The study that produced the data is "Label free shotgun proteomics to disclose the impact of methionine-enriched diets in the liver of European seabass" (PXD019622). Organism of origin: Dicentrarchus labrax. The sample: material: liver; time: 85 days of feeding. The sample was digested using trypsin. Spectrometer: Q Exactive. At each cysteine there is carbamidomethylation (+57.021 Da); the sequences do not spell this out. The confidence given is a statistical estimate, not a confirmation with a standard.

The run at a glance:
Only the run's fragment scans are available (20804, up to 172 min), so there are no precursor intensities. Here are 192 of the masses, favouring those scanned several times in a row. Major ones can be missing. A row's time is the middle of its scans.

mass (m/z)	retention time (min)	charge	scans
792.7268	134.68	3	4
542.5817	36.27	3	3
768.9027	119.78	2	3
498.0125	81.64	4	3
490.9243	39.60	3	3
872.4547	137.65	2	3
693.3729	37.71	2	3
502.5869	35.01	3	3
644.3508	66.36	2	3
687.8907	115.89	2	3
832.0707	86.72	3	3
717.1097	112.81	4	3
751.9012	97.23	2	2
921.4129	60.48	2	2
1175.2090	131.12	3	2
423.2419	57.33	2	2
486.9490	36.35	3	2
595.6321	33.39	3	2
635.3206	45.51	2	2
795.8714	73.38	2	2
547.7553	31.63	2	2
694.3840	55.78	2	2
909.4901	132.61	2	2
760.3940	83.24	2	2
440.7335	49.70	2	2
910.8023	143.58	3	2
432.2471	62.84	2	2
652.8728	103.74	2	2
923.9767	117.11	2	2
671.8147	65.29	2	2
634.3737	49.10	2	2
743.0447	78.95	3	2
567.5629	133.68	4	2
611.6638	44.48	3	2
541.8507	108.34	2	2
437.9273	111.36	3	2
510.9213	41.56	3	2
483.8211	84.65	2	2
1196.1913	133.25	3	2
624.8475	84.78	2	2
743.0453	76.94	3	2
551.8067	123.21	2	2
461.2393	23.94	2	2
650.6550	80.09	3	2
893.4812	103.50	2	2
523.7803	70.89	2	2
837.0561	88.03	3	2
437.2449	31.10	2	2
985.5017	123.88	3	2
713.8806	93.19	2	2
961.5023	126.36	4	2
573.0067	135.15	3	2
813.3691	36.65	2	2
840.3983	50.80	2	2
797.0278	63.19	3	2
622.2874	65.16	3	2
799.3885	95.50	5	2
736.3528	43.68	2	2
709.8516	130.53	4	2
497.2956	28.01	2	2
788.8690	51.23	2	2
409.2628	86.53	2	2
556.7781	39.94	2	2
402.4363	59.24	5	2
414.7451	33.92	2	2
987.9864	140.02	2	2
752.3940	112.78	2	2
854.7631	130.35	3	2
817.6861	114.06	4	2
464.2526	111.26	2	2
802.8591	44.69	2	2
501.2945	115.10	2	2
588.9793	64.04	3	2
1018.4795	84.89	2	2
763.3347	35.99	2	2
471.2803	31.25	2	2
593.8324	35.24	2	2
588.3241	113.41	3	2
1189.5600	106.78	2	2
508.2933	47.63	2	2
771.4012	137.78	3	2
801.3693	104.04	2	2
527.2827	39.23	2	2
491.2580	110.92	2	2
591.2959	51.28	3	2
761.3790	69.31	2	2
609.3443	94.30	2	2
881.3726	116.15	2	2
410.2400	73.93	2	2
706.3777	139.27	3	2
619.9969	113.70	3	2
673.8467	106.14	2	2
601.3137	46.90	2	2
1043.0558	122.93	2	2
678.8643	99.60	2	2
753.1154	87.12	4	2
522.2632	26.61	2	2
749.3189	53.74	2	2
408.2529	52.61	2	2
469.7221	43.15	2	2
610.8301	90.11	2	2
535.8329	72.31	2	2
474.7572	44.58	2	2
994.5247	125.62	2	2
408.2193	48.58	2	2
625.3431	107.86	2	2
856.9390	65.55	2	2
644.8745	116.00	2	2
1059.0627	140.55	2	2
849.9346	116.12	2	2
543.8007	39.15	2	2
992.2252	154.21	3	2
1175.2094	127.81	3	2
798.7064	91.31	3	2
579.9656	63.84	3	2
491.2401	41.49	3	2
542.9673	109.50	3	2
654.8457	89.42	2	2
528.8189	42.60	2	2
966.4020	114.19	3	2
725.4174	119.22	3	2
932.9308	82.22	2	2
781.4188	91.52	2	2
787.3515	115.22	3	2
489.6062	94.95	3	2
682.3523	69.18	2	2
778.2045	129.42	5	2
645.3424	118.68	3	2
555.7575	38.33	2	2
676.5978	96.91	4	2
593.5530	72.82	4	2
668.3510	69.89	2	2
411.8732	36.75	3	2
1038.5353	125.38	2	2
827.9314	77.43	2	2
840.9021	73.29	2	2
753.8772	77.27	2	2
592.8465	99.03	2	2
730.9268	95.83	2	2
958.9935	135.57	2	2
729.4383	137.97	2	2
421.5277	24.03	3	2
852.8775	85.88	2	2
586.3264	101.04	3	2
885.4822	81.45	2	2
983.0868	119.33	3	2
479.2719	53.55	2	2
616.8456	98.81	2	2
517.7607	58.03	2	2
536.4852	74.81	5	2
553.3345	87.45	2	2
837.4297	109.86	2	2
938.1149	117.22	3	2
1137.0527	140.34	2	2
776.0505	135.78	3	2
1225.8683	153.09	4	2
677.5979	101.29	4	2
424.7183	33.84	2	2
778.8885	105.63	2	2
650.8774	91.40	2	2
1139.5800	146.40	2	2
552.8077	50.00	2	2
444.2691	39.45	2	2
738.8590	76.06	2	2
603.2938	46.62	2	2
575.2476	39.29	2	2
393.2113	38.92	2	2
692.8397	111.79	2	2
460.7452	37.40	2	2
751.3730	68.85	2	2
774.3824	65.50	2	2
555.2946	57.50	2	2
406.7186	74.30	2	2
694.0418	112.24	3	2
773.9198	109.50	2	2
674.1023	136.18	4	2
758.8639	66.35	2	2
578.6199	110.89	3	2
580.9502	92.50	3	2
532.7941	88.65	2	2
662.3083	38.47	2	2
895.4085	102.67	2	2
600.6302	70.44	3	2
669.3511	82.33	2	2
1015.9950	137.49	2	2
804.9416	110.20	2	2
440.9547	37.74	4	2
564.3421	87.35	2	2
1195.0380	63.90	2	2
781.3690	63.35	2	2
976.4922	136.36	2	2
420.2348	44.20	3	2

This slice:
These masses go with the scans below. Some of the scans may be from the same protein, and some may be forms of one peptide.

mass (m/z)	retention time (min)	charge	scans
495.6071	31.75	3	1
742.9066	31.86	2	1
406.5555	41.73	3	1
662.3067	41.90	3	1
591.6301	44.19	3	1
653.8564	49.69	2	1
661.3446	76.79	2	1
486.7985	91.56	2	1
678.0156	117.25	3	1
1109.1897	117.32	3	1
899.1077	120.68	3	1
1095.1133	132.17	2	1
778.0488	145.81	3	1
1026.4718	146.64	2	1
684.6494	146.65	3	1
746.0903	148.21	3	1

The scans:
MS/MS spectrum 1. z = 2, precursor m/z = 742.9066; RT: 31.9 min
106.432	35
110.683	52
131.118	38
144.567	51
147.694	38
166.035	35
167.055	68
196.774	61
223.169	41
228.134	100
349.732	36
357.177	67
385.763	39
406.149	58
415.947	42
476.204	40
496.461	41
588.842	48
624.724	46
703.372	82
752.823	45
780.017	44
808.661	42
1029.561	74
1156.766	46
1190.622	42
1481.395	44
Interpreted peaks: 228.13 -> b(2); 357.18 -> b(3); 703.37 -> y(6); 1029.56 -> y(9)
Call: VQEVQVVGVKDER [0.90]
Protein: Medium-chain acyl-CoA ligase ACSF2, mitochondrial (LOC127356503, A0A8C4HW17)

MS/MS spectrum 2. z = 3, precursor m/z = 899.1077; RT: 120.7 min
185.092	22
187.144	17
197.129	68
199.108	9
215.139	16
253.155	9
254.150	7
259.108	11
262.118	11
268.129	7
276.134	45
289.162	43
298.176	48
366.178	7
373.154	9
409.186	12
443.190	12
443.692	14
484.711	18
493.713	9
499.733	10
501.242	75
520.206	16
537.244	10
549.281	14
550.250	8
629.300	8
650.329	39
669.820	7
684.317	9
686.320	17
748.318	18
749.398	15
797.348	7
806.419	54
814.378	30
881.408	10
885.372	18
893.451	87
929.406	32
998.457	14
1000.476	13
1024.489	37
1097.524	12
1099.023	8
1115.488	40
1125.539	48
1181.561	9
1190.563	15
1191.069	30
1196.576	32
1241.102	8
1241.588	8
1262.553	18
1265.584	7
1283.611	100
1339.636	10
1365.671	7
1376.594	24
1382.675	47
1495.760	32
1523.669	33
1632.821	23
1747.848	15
Interpreted peaks: 185.09 -> internal PS; 187.14 -> a(2); 197.13 -> b(2)-H2O; 199.11 -> internal TP; 215.14 -> b(2); 298.18 -> b(3)-H2O; 366.18 -> internal LN[Deamidated]H; 520.21 -> internal PSYGD; 549.28 -> y(4); 650.33 -> y(5); 749.40 -> y(6); 806.42 -> y(7); 893.45 -> y(8); 1024.49 -> y(9); 1125.54 -> y(10); 1181.56 -> y(22)-H2O 2+; 1190.56 -> y(22) 2+; 1191.07 -> y(22) 2+ 13C; 1196.58 -> y(11); 1283.61 -> y(12); 1382.68 -> y(13); 1495.76 -> y(14); 1632.82 -> y(15); 1747.85 -> y(16)
Call: LTTPSYGDLN[Deamidated]HLVSATMSGVTTCLR [0.95]
Protein: Tubulin beta chain (tubb2b, A0A8P4FVI1)

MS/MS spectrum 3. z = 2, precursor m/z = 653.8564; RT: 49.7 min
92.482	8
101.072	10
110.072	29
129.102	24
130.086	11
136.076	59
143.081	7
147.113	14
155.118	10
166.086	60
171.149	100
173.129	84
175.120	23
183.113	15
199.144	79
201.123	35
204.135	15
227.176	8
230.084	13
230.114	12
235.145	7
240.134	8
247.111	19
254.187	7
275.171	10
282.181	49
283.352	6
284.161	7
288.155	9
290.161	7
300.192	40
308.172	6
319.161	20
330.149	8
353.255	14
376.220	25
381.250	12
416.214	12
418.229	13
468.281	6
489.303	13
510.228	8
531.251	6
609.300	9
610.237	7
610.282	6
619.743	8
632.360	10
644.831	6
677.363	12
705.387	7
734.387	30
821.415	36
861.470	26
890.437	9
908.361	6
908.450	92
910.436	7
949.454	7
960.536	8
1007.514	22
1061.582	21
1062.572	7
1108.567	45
Interpreted peaks: 101.07 -> Imm-Q; 129.10 -> y(1)-H2O; 130.09 -> y(1)-NH3; 147.11 -> y(1); 171.15 -> a(2); 173.13 -> internal VT-CO; 183.11 -> internal VT-H2O; 199.14 -> b(2); 201.12 -> internal VT; 230.11 -> internal TQ; 275.17 -> y(2); 282.18 -> b(3)-H2O; 288.16 -> internal TVS; 300.19 -> b(3); 376.22 -> y(3); 381.25 -> b(4)-H2O; 468.28 -> b(5)-H2O; 489.30 -> y(4); 677.36 -> y(6); 734.39 -> y(7); 821.42 -> y(8); 890.44 -> y(9)-H2O; 908.45 -> y(9); 1007.51 -> y(10); 1108.57 -> y(11)
Call: VVTVSSGGMLTQK [0.99]
Protein: Dehydrogenase/reductase (SDR family) member 12 (A0A8P4G8J7)

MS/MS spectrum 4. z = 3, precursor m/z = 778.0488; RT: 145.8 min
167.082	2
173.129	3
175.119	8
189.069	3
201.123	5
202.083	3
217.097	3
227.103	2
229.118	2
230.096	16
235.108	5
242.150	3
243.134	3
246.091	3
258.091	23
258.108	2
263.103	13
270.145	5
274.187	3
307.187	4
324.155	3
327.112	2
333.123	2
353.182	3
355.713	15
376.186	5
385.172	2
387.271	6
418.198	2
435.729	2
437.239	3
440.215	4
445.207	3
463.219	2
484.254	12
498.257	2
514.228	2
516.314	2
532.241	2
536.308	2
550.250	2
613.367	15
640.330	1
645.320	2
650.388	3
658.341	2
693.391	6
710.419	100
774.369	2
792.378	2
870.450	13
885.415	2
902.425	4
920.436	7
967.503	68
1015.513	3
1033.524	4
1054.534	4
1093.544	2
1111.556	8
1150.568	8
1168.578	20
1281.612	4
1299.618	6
Interpreted peaks: 173.13 -> internal LS-CO; 175.12 -> y(1); 189.07 -> internal MG; 201.12 -> internal LS; 202.08 -> internal GGS; 227.10 -> internal PE; 229.12 -> internal DL; 230.10 -> internal PC-CO; 235.11 -> a(2); 242.15 -> internal AGL; 243.13 -> internal LE; 246.09 -> internal MGG; 258.09 -> internal PC; 258.11 -> internal EAG; 263.10 -> b(2); 274.19 -> y(2); 307.19 -> y(5) 2+; 324.16 -> internal PPE; 333.12 -> internal MGGS; 355.71 -> y(6) 2+; 376.19 -> b(3); 387.27 -> y(3); 435.73 -> y(7) 2+; 437.24 -> internal PPEI; 445.21 -> b(4)-H2O; 463.22 -> b(4); 484.25 -> y(8) 2+; 516.31 -> y(4); 532.24 -> b(5)-H2O; 536.31 -> internal PPEIV; 550.25 -> b(5); 613.37 -> y(5); 645.32 -> b(6)-H2O; 693.39 -> y(6)-NH3; 710.42 -> y(6); 774.37 -> b(7)-H2O; 792.38 -> b(7); 870.45 -> y(7); 902.43 -> b(9)-H2O; 920.44 -> b(9); 967.50 -> y(8); 1015.51 -> b(10)-H2O; 1033.52 -> b(10); 1054.53 -> y(9); 1093.54 -> y(10)-H2O; 1111.56 -> y(10); 1150.57 -> y(11)-H2O; 1168.58 -> y(11); 1281.61 -> y(12)-H2O; 1299.62 -> y(12)
Call: FDLSSLEAGLMGGSPCPPEIVR [0.99]
Protein: Medium-chain acyl-CoA ligase ACSF2, mitochondrial (LOC127356503, A0A8C4HW17)

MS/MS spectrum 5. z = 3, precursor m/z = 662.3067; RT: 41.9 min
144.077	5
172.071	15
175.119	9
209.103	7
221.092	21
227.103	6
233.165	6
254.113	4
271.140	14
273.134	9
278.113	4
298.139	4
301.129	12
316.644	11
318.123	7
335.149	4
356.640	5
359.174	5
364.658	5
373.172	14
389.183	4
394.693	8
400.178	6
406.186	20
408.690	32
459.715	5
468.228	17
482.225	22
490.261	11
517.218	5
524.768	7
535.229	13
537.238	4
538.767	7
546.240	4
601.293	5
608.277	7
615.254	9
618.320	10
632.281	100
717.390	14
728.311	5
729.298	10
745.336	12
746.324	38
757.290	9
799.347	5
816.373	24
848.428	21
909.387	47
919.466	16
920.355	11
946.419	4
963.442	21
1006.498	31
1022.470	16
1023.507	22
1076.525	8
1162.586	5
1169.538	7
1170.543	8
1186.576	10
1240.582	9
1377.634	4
Interpreted peaks: 144.08 -> a(2); 172.07 -> b(2); 175.12 -> y(1); 209.10 -> internal HA; 227.10 -> internal PE; 254.11 -> b(3)-NH3; 271.14 -> b(3); 278.11 -> internal YN; 298.14 -> internal PEA; 316.64 -> y(5) 2+; 318.12 -> y(2)-NH3; 335.15 -> y(2); 364.66 -> b(7)-NH3 2+; 373.17 -> b(7) 2+; 400.18 -> b(4); 406.19 -> y(3); 408.69 -> b(8) 2+; 482.23 -> b(9) 2+; 517.22 -> y(4)-H2O; 535.23 -> y(4); 537.24 -> b(5); 538.77 -> b(10) 2+; 608.28 -> b(6); 615.25 -> y(5)-NH3; 632.28 -> y(5); 728.31 -> b(7)-NH3; 729.30 -> y(6)-NH3; 745.34 -> b(7); 746.32 -> y(6); 799.35 -> b(8)-NH3; 816.37 -> b(8); 909.39 -> y(7); 946.42 -> b(9)-NH3; 963.44 -> b(9); 1022.47 -> y(8); 1076.53 -> b(10); 1169.54 -> y(9); 1170.54 -> y(9) 13C; 1240.58 -> y(10); 1377.63 -> y(11)
Call: NGVEHAHAFIYNPEACR [0.99]
Protein: Uricase (uox, A0A8C4IAE6)

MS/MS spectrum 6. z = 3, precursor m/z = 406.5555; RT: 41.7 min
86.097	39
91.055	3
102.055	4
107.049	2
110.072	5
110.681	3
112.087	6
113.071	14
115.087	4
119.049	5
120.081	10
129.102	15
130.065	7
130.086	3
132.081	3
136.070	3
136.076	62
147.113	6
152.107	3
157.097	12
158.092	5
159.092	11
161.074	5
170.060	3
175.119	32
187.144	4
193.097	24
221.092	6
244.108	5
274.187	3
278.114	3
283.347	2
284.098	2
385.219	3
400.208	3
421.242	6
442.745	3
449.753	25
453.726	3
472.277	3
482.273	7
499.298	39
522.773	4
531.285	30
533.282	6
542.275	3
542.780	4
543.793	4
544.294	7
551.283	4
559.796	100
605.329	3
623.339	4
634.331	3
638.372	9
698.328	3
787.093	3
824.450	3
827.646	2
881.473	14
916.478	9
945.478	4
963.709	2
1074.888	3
Interpreted peaks: 112.09 -> Imm-R-NH3; 129.10 -> a(2); 136.08 -> Imm-Y; 157.10 -> b(2); 158.09 -> y(1)-NH3; 159.09 -> Imm-W; 175.12 -> y(1); 193.10 -> internal GY-CO; 221.09 -> internal GY; 244.11 -> internal GW; 274.19 -> y(2); 278.11 -> internal GYG; 385.22 -> y(3)-NH3; 400.21 -> internal GWR; 421.24 -> y(6) 2+; 449.75 -> y(7) 2+; 482.27 -> y(4)-NH3; 499.30 -> y(4); 522.77 -> y(8)-NH3 2+; 531.29 -> y(8) 2+; 551.28 -> y(9)-NH3 2+; 559.80 -> y(9) 2+; 638.37 -> y(5)-NH3; 824.45 -> y(6)-NH3; 881.47 -> y(7)-NH3
Call: VGYGWRPQVR [0.99]
Protein: Medium-chain acyl-CoA ligase ACSF2, mitochondrial (LOC127356503, A0A8C4HW17)

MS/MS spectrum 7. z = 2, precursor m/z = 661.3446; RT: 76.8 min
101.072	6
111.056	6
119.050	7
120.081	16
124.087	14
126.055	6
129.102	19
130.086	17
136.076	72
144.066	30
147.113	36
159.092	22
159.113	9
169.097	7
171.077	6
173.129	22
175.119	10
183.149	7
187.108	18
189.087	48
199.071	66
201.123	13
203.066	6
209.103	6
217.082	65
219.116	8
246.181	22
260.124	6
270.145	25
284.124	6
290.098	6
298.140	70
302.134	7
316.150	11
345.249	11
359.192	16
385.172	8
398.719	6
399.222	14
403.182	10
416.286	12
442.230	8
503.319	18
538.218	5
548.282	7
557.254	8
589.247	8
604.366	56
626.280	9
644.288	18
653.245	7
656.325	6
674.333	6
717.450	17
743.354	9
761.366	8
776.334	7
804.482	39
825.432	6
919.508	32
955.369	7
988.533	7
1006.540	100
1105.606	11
Interpreted peaks: 129.10 -> y(1)-H2O; 130.09 -> y(1)-NH3; 147.11 -> y(1); 159.11 -> internal VS-CO; 169.10 -> internal VS-H2O; 173.13 -> internal TV-CO; 187.11 -> internal VS; 189.09 -> a(2); 199.07 -> b(2)-H2O; 201.12 -> internal TV; 203.07 -> internal SD; 217.08 -> b(2); 246.18 -> y(2); 260.12 -> internal TSA; 284.12 -> internal VSD-H2O; 290.10 -> internal SDS; 298.14 -> b(3)-H2O; 302.13 -> internal VSD; 316.15 -> b(3); 345.25 -> y(3); 359.19 -> internal TSAV; 385.17 -> b(4)-H2O; 403.18 -> b(4); 416.29 -> y(4); 503.32 -> y(5); 604.37 -> y(6); 717.45 -> y(7); 804.48 -> y(8); 919.51 -> y(9); 988.53 -> y(10)-H2O; 1006.54 -> y(10); 1105.61 -> y(11)
Call: DTVSDSLTSAVVK [0.99]
Protein: Perilipin (plin2, A0A8C4I1R3)

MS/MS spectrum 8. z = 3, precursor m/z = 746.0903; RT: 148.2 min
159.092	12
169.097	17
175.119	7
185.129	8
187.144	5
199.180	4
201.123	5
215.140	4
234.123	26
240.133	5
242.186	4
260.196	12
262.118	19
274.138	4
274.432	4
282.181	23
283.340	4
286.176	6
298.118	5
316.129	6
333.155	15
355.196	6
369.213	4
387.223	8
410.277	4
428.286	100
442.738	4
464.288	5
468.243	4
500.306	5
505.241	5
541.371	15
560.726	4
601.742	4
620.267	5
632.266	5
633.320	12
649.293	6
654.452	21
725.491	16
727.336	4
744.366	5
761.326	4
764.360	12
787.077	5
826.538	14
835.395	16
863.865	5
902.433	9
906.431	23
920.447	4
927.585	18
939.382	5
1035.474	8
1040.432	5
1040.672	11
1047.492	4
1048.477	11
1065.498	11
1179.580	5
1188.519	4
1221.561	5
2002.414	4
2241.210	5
Interpreted peaks: 169.10 -> internal PA; 185.13 -> internal AL; 187.14 -> internal TL-CO; 215.14 -> internal TL; 234.12 -> a(2); 242.19 -> y(2)-H2O; 260.20 -> y(2); 262.12 -> b(2); 274.14 -> internal TTA; 282.18 -> internal IPA; 286.18 -> internal TAL; 316.13 -> b(3)-NH3; 333.16 -> b(3); 387.22 -> internal LTTA; 410.28 -> y(4)-H2O; 428.29 -> y(4); 541.37 -> y(5); 632.27 -> b(6)-NH3; 649.29 -> b(6); 654.45 -> y(6); 725.49 -> y(7); 744.37 -> b(7)-H2O; 826.54 -> y(8); 902.43 -> b(9)-H2O; 920.45 -> b(9); 927.59 -> y(9); 1040.67 -> y(10); 1065.50 -> b(10)-H2O
Call: NFATNTLGTYILTTALIPALK [0.99]
Protein: Dehydrogenase/reductase (SDR family) member 12 (A0A8P4G8J7)

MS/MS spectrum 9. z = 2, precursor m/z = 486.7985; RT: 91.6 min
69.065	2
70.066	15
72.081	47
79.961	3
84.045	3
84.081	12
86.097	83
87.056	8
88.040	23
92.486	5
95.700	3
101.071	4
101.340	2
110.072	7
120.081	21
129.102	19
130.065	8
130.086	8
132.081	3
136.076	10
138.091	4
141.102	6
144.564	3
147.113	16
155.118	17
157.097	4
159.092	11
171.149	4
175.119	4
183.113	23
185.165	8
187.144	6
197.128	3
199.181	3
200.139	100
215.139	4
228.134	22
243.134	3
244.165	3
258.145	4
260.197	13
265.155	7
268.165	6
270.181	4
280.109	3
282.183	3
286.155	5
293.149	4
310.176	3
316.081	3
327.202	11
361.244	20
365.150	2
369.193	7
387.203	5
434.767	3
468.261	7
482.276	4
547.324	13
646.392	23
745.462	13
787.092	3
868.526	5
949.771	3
Interpreted peaks: 72.08 -> Imm-V; 84.08 -> Imm-K-NH3; 86.10 -> Imm-L/I; 87.06 -> a(1); 129.10 -> y(1)-H2O; 130.09 -> y(1)-NH3; 147.11 -> y(1); 159.09 -> Imm-W; 187.14 -> internal TI-CO; 197.13 -> internal TI-H2O; 200.14 -> a(2); 215.14 -> internal TI; 228.13 -> b(2); 260.20 -> y(2); 286.16 -> internal VW; 310.18 -> b(3)-NH3; 327.20 -> b(3); 361.24 -> y(3); 369.19 -> internal VWT-H2O; 387.20 -> internal VWT; 547.32 -> y(4); 646.39 -> y(5); 745.46 -> y(6)
Call: NLVVWTIK [0.99]
Protein: AP-1 complex subunit mu-2 (ap1m2, A0A8C4EHK8)

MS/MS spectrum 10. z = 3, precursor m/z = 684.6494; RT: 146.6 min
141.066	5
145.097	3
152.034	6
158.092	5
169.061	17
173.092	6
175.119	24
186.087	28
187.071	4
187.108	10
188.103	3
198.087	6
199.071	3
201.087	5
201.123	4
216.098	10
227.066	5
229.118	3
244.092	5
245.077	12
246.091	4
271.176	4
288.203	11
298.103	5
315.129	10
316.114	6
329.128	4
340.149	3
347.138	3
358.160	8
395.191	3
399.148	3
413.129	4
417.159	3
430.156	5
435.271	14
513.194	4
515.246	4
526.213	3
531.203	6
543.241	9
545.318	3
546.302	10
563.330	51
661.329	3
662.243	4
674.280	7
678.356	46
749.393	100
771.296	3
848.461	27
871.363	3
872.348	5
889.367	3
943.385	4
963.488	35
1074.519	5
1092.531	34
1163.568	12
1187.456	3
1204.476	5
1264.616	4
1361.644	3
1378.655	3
Interpreted peaks: 145.10 -> internal TA-CO; 158.09 -> a(2); 169.06 -> b(2)-NH3; 173.09 -> internal TA; 175.12 -> y(1); 186.09 -> b(2); 187.07 -> internal AD; 188.10 -> internal NT-CO; 198.09 -> internal NT-H2O; 201.09 -> internal AE; 201.12 -> internal DL-CO; 216.10 -> internal NT; 227.07 -> internal ED-H2O; 229.12 -> internal DL; 244.09 -> internal DQ; 245.08 -> internal ED; 246.09 -> internal MN; 271.18 -> y(2)-NH3; 288.20 -> y(2); 298.10 -> b(3)-NH3; 315.13 -> b(3); 316.11 -> internal AED; 329.13 -> internal MNT-H2O; 340.15 -> internal EDL-H2O; 347.14 -> internal MNT; 358.16 -> internal EDL; 413.13 -> b(4)-NH3; 417.16 -> internal TAED; 430.16 -> b(4); 435.27 -> y(3); 515.25 -> a(5); 526.21 -> b(5)-NH3; 543.24 -> b(5); 545.32 -> y(4)-H2O; 546.30 -> y(4)-NH3; 563.33 -> y(4); 661.33 -> y(5)-NH3; 674.28 -> b(6); 678.36 -> y(5); 749.39 -> y(6); 771.30 -> b(7)-NH3; 848.46 -> y(7); 871.36 -> b(8)-H2O; 872.35 -> b(8)-NH3; 889.37 -> b(8); 943.39 -> b(9)-NH3; 963.49 -> y(8); 1074.52 -> y(9)-H2O; 1092.53 -> y(9); 1163.57 -> y(10); 1187.46 -> b(11)-NH3; 1204.48 -> b(11); 1264.62 -> y(11); 1361.64 -> y(12)-NH3; 1378.66 -> y(12)
Call: GQEDLMNTAEDVADQFLR [0.99]
Protein: Surfeit locus protein 4 (surf4, A0A8C4DFE1)

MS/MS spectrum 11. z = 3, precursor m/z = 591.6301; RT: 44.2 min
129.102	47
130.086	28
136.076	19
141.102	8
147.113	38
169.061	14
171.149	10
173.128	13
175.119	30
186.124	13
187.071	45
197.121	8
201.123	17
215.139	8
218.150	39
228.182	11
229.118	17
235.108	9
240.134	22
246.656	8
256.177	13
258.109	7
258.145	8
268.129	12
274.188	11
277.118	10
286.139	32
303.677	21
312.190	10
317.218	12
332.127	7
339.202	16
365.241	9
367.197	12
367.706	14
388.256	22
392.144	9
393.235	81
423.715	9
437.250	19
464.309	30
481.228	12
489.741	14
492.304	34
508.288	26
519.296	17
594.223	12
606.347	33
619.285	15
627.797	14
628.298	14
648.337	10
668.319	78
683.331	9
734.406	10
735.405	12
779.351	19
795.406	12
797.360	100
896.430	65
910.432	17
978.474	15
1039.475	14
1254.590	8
Interpreted peaks: 129.10 -> y(1)-H2O; 130.09 -> y(1)-NH3; 147.11 -> y(1); 197.12 -> b(3) 2+; 201.12 -> y(2)-NH3; 218.15 -> y(2); 228.18 -> a(2); 246.66 -> b(4) 2+; 256.18 -> b(2); 258.11 -> internal QE; 277.12 -> internal FE; 303.68 -> b(5) 2+; 317.22 -> y(3); 332.13 -> internal EMA; 365.24 -> a(3); 367.71 -> b(6) 2+; 388.26 -> y(4); 392.14 -> internal EDF; 393.24 -> b(3); 423.72 -> b(7)-NH3 2+; 464.31 -> a(4); 481.23 -> b(8)-NH3 2+; 489.74 -> b(8) 2+; 492.30 -> b(4); 519.30 -> y(5); 606.35 -> b(5); 619.29 -> b(10)-NH3 2+; 627.80 -> b(10) 2+; 628.30 -> b(10) 2+ 13C; 648.34 -> y(6); 734.41 -> b(6); 795.41 -> y(7); 910.43 -> y(8); 978.47 -> b(8); 1039.48 -> y(9); 1254.59 -> b(10)
Call: RVHVNQEDFEMAVAK [0.99]
Protein: 26S proteasome regulatory subunit 8 (A0A8C4FE75)

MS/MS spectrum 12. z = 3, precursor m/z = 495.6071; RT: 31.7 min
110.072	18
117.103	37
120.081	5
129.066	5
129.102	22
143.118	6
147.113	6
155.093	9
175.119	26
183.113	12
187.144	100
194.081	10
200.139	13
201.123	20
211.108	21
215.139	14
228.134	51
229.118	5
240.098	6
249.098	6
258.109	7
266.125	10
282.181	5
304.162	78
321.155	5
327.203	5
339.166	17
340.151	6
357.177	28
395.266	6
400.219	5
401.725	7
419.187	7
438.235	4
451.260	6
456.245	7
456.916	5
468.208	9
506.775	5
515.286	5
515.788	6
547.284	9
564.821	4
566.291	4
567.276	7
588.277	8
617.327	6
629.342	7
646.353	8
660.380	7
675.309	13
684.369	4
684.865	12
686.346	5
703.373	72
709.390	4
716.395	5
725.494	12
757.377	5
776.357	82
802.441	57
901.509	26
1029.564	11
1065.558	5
Same neutral mass as scan 1, in a different charge state and at about the same time. Recurring here: that scan's b(2), b(3), y(6) and y(9).
Interpreted peaks: 175.12 -> y(1); 200.14 -> a(2); 201.12 -> internal EV-CO; 211.11 -> b(2)-NH3; 228.13 -> b(2); 229.12 -> internal EV; 240.10 -> internal QE-H2O; 258.11 -> internal QE; 304.16 -> y(2); 327.20 -> internal VQV; 339.17 -> b(3)-H2O; 340.15 -> b(3)-NH3; 357.18 -> b(3); 400.22 -> internal GVKD; 401.73 -> y(7) 2+; 419.19 -> y(3); 438.24 -> b(4)-H2O; 451.26 -> y(8) 2+; 456.25 -> b(4); 506.78 -> y(9)-NH3 2+; 515.29 -> y(9) 2+; 515.79 -> y(9) 2+ 13C; 547.28 -> y(4); 564.82 -> y(10) 2+; 566.29 -> b(5)-H2O; 567.28 -> b(5)-NH3; 629.34 -> y(11) 2+; 646.35 -> y(5); 684.37 -> y(12)-H2O 2+; 684.87 -> y(12)-NH3 2+; 686.35 -> y(6)-NH3; 703.37 -> y(6); 802.44 -> y(7); 901.51 -> y(8); 1029.56 -> y(9)
Call: VQEVQVVGVKDER [0.99]
Protein: Medium-chain acyl-CoA ligase ACSF2, mitochondrial (LOC127356503, A0A8C4HW17)

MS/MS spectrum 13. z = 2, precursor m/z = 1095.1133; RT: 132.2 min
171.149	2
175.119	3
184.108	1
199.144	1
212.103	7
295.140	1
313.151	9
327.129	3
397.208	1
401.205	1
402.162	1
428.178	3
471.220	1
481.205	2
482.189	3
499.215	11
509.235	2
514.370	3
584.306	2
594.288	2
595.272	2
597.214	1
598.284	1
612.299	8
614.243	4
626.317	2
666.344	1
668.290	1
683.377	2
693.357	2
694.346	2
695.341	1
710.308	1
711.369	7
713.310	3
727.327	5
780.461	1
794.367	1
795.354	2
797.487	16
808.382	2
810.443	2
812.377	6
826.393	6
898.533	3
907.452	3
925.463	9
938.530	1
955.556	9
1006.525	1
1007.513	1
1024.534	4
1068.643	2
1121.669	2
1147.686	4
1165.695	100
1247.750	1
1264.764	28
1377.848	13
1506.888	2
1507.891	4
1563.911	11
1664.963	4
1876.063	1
Interpreted peaks: 171.15 -> a(2); 175.12 -> y(1); 184.11 -> internal PN-CO; 199.14 -> b(2); 212.10 -> internal PN; 295.14 -> internal PNT-H2O; 313.15 -> internal PNT; 327.13 -> internal DPN; 397.21 -> internal PGEL; 401.21 -> internal TGEI; 402.16 -> internal NTGE; 428.18 -> internal DPNT; 499.22 -> internal PNTGE; 514.37 -> y(4); 612.30 -> internal PNTGEI; 626.32 -> b(6); 780.46 -> y(7)-NH3; 794.37 -> b(8)-H2O; 795.35 -> b(8)-NH3; 797.49 -> y(7); 812.38 -> b(8); 898.53 -> y(8); 907.45 -> b(9)-H2O; 925.46 -> b(9); 938.53 -> y(18) 2+; 955.56 -> y(9); 1006.53 -> b(10)-H2O; 1007.51 -> b(10)-NH3; 1024.53 -> b(10); 1068.64 -> y(10); 1147.69 -> y(11)-H2O; 1165.70 -> y(11); 1264.76 -> y(12); 1377.85 -> y(13); 1506.89 -> y(14); 1507.89 -> y(14) 13C; 1563.91 -> y(15); 1664.96 -> y(16); 1876.06 -> y(18)
Call: VVDPNTGEIVPLGTPGELLIR [0.99]
Protein: Medium-chain acyl-CoA ligase ACSF2, mitochondrial (LOC127356503, A0A8C4HW17)

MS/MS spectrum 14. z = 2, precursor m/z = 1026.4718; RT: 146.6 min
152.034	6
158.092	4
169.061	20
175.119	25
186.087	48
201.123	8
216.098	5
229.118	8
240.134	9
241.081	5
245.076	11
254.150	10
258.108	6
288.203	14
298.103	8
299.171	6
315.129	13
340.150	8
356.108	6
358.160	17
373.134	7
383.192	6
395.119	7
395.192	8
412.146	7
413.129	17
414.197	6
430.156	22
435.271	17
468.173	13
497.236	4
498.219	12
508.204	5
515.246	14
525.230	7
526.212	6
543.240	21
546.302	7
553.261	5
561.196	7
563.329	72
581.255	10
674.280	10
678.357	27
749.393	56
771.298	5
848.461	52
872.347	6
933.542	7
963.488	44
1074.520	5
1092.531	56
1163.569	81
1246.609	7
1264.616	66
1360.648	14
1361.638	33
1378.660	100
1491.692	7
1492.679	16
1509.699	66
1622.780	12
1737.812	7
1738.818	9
The same neutral mass as scan 10, at another charge and at about the same time. The peaks in common include that scan's y(5), y(6), y(7), y(8), y(9), y(10), y(11) and y(12).
Interpreted peaks: 158.09 -> a(2); 169.06 -> b(2)-NH3; 175.12 -> y(1); 186.09 -> b(2); 201.12 -> internal DL-CO; 216.10 -> internal NT; 229.12 -> internal DL; 245.08 -> internal ED; 258.11 -> internal QE; 288.20 -> y(2); 298.10 -> b(3)-NH3; 315.13 -> b(3); 340.15 -> internal EDL-H2O; 358.16 -> internal EDL; 373.13 -> internal QED; 412.15 -> b(4)-H2O; 413.13 -> b(4)-NH3; 414.20 -> internal VADQ; 430.16 -> b(4); 435.27 -> y(3); 515.25 -> a(5); 525.23 -> b(5)-H2O; 526.21 -> b(5)-NH3; 543.24 -> b(5); 546.30 -> y(4)-NH3; 563.33 -> y(4); 674.28 -> b(6); 678.36 -> y(5); 749.39 -> y(6); 771.30 -> b(7)-NH3; 848.46 -> y(7); 872.35 -> b(8)-NH3; 963.49 -> y(8); 1074.52 -> y(9)-H2O; 1092.53 -> y(9); 1163.57 -> y(10); 1246.61 -> y(11)-H2O; 1264.62 -> y(11); 1360.65 -> y(12)-H2O; 1361.64 -> y(12)-NH3; 1378.66 -> y(12); 1491.69 -> y(13)-H2O; 1492.68 -> y(13)-NH3; 1509.70 -> y(13); 1622.78 -> y(14); 1737.81 -> y(15); 1738.82 -> y(15) 13C
Call: GQEDLMNTAEDVADQFLR [0.99]
Protein: Surfeit locus protein 4 (surf4, A0A8C4DFE1)

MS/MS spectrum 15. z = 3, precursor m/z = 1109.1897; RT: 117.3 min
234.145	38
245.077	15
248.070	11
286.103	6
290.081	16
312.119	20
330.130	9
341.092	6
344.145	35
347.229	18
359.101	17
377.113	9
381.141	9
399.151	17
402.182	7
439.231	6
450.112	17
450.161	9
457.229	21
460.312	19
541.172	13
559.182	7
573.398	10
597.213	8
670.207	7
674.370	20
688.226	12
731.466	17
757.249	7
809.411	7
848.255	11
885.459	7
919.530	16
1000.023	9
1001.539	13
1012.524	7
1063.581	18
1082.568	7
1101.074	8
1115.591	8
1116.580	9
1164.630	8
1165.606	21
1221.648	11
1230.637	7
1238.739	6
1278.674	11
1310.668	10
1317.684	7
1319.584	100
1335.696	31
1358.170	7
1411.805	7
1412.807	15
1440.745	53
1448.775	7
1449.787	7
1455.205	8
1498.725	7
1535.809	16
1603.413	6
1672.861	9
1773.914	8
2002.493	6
Interpreted peaks: 234.15 -> y(2); 248.07 -> internal SC; 290.08 -> internal CE; 312.12 -> b(3)-H2O; 330.13 -> b(3); 347.23 -> y(3); 359.10 -> internal ESC-H2O; 377.11 -> internal ESC; 399.15 -> b(4)-H2O; 402.18 -> internal CLQ; 439.23 -> internal LTHS; 450.11 -> internal CEC; 460.31 -> y(4); 559.18 -> b(5)-H2O; 573.40 -> y(5); 688.23 -> b(6)-H2O; 731.47 -> y(7); 848.26 -> b(7)-H2O; 919.53 -> y(9); 1063.58 -> y(11); 1101.07 -> y(23)-H2O 2+; 1164.63 -> y(12); 1221.65 -> y(13); 1230.64 -> y(25) 2+; 1278.67 -> y(14); 1310.67 -> y(26) 2+; 1317.68 -> y(15)-H2O; 1335.70 -> y(15); 1448.78 -> y(16); 1449.79 -> y(16) 13C; 1455.21 -> y(28) 2+; 1498.73 -> y(29) 2+; 1535.81 -> y(17); 1672.86 -> y(18); 1773.91 -> y(19)
Call: EAESCECLQGFQLTHSLGGGTGSGMGTLLISK [0.99]
Protein: a variant or close relative of Tubulin beta chain (tubb2b, A0A8P4FVI1)

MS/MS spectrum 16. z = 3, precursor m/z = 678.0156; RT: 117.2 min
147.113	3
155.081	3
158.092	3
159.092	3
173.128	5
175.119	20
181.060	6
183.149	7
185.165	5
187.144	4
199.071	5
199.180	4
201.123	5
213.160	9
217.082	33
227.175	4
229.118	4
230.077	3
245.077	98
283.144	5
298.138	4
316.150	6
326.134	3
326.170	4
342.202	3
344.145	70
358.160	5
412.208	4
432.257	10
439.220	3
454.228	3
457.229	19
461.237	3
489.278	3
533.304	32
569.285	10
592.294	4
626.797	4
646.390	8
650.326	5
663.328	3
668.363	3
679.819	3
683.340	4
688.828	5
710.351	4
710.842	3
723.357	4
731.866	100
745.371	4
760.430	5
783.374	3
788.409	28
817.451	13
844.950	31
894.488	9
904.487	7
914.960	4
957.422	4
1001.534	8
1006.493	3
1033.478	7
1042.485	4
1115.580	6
Interpreted peaks: 158.09 -> y(1)-NH3; 173.13 -> internal TV-CO; 175.12 -> y(1); 185.17 -> internal VL-CO; 199.18 -> internal LL-CO; 201.12 -> internal TV; 213.16 -> internal VL; 217.08 -> a(2); 227.18 -> internal LL; 229.12 -> internal EV; 245.08 -> b(2); 316.15 -> a(3); 326.13 -> b(3)-H2O; 342.20 -> internal EVL; 344.15 -> b(3); 432.26 -> y(4); 439.22 -> b(4)-H2O; 457.23 -> b(4); 461.24 -> internal LPLD[Cation:Na]; 533.30 -> y(5); 626.80 -> y(12) 2+; 646.39 -> y(6); 683.34 -> y(13) 2+; 723.36 -> y(14)-NH3 2+; 731.87 -> y(14) 2+; 760.43 -> y(7); 788.41 -> y(15) 2+; 817.45 -> y(8); 844.95 -> y(16) 2+; 894.49 -> y(17) 2+; 904.49 -> y(9); 1001.53 -> y(10); 1115.58 -> y(11)
Call: DEVLLPLDNPSGNITGTVR + a sodium ion in place of a proton (+21.982 Da) (site open) [0.90]
Protein: Uricase (uox, A0A8C4IAE6)

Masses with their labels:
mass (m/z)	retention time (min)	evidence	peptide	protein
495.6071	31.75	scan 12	VQEVQVVGVKDER	Medium-chain acyl-CoA ligase ACSF2, mitochondrial (A0A8C4HW17)
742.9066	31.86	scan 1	VQEVQVVGVKDER	Medium-chain acyl-CoA ligase ACSF2, mitochondrial (A0A8C4HW17)
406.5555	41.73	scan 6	VGYGWRPQVR	Medium-chain acyl-CoA ligase ACSF2, mitochondrial (A0A8C4HW17)
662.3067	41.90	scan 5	NGVEHAHAFIYNPEACR	uox
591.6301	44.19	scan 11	RVHVNQEDFEMAVAK	26S proteasome regulatory subunit 8 (A0A8C4FE75)
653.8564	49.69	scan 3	VVTVSSGGMLTQK	Dehydrogenase/reductase (SDR family) member 12 (A0A8P4G8J7)
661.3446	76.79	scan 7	DTVSDSLTSAVVK	plin2
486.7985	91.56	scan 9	NLVVWTIK	ap1m2
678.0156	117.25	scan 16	DEVLLPLDNPSGNITGTVR with a sodium ion in place of a proton (+21.982 Da); the site is not settled	uox
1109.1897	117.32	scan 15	EAESCECLQGFQLTHSLGGGTGSGMGTLLISK	a variant or close relative of tubb2b
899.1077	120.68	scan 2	LTTPSYGDLN[Deamidated]HLVSATMSGVTTCLR	tubb2b
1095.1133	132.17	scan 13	VVDPNTGEIVPLGTPGELLIR	Medium-chain acyl-CoA ligase ACSF2, mitochondrial (A0A8C4HW17)
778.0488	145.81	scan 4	FDLSSLEAGLMGGSPCPPEIVR	Medium-chain acyl-CoA ligase ACSF2, mitochondrial (A0A8C4HW17)
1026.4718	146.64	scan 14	GQEDLMNTAEDVADQFLR	surf4
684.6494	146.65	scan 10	GQEDLMNTAEDVADQFLR	surf4
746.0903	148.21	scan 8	NFATNTLGTYILTTALIPALK	Dehydrogenase/reductase (SDR family) member 12 (A0A8P4G8J7)

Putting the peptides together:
- Scans 1, 4, 6, 12 and 13: 4 peptides of Medium-chain acyl-CoA ligase ACSF2, mitochondrial (LOC127356503, A0A8C4HW17). These scans cover residues 282-291, 361-382, 433-453 and 524-536 of its 604 residues.
- Scans 2 and 15: 2 peptides of Tubulin beta chain (tubb2b, A0A8P4FVI1) or of its close relatives.
- Scans 3 and 8: 2 peptides of Dehydrogenase/reductase (SDR family) member 12 (A0A8P4G8J7). These scans cover residues 148-168 and 175-187 of its 323 residues.
- Scans 5 and 16: 2 peptides of Uricase (uox, A0A8C4IAE6). These scans cover residues 118-134 and 274-292 of its 299 residues.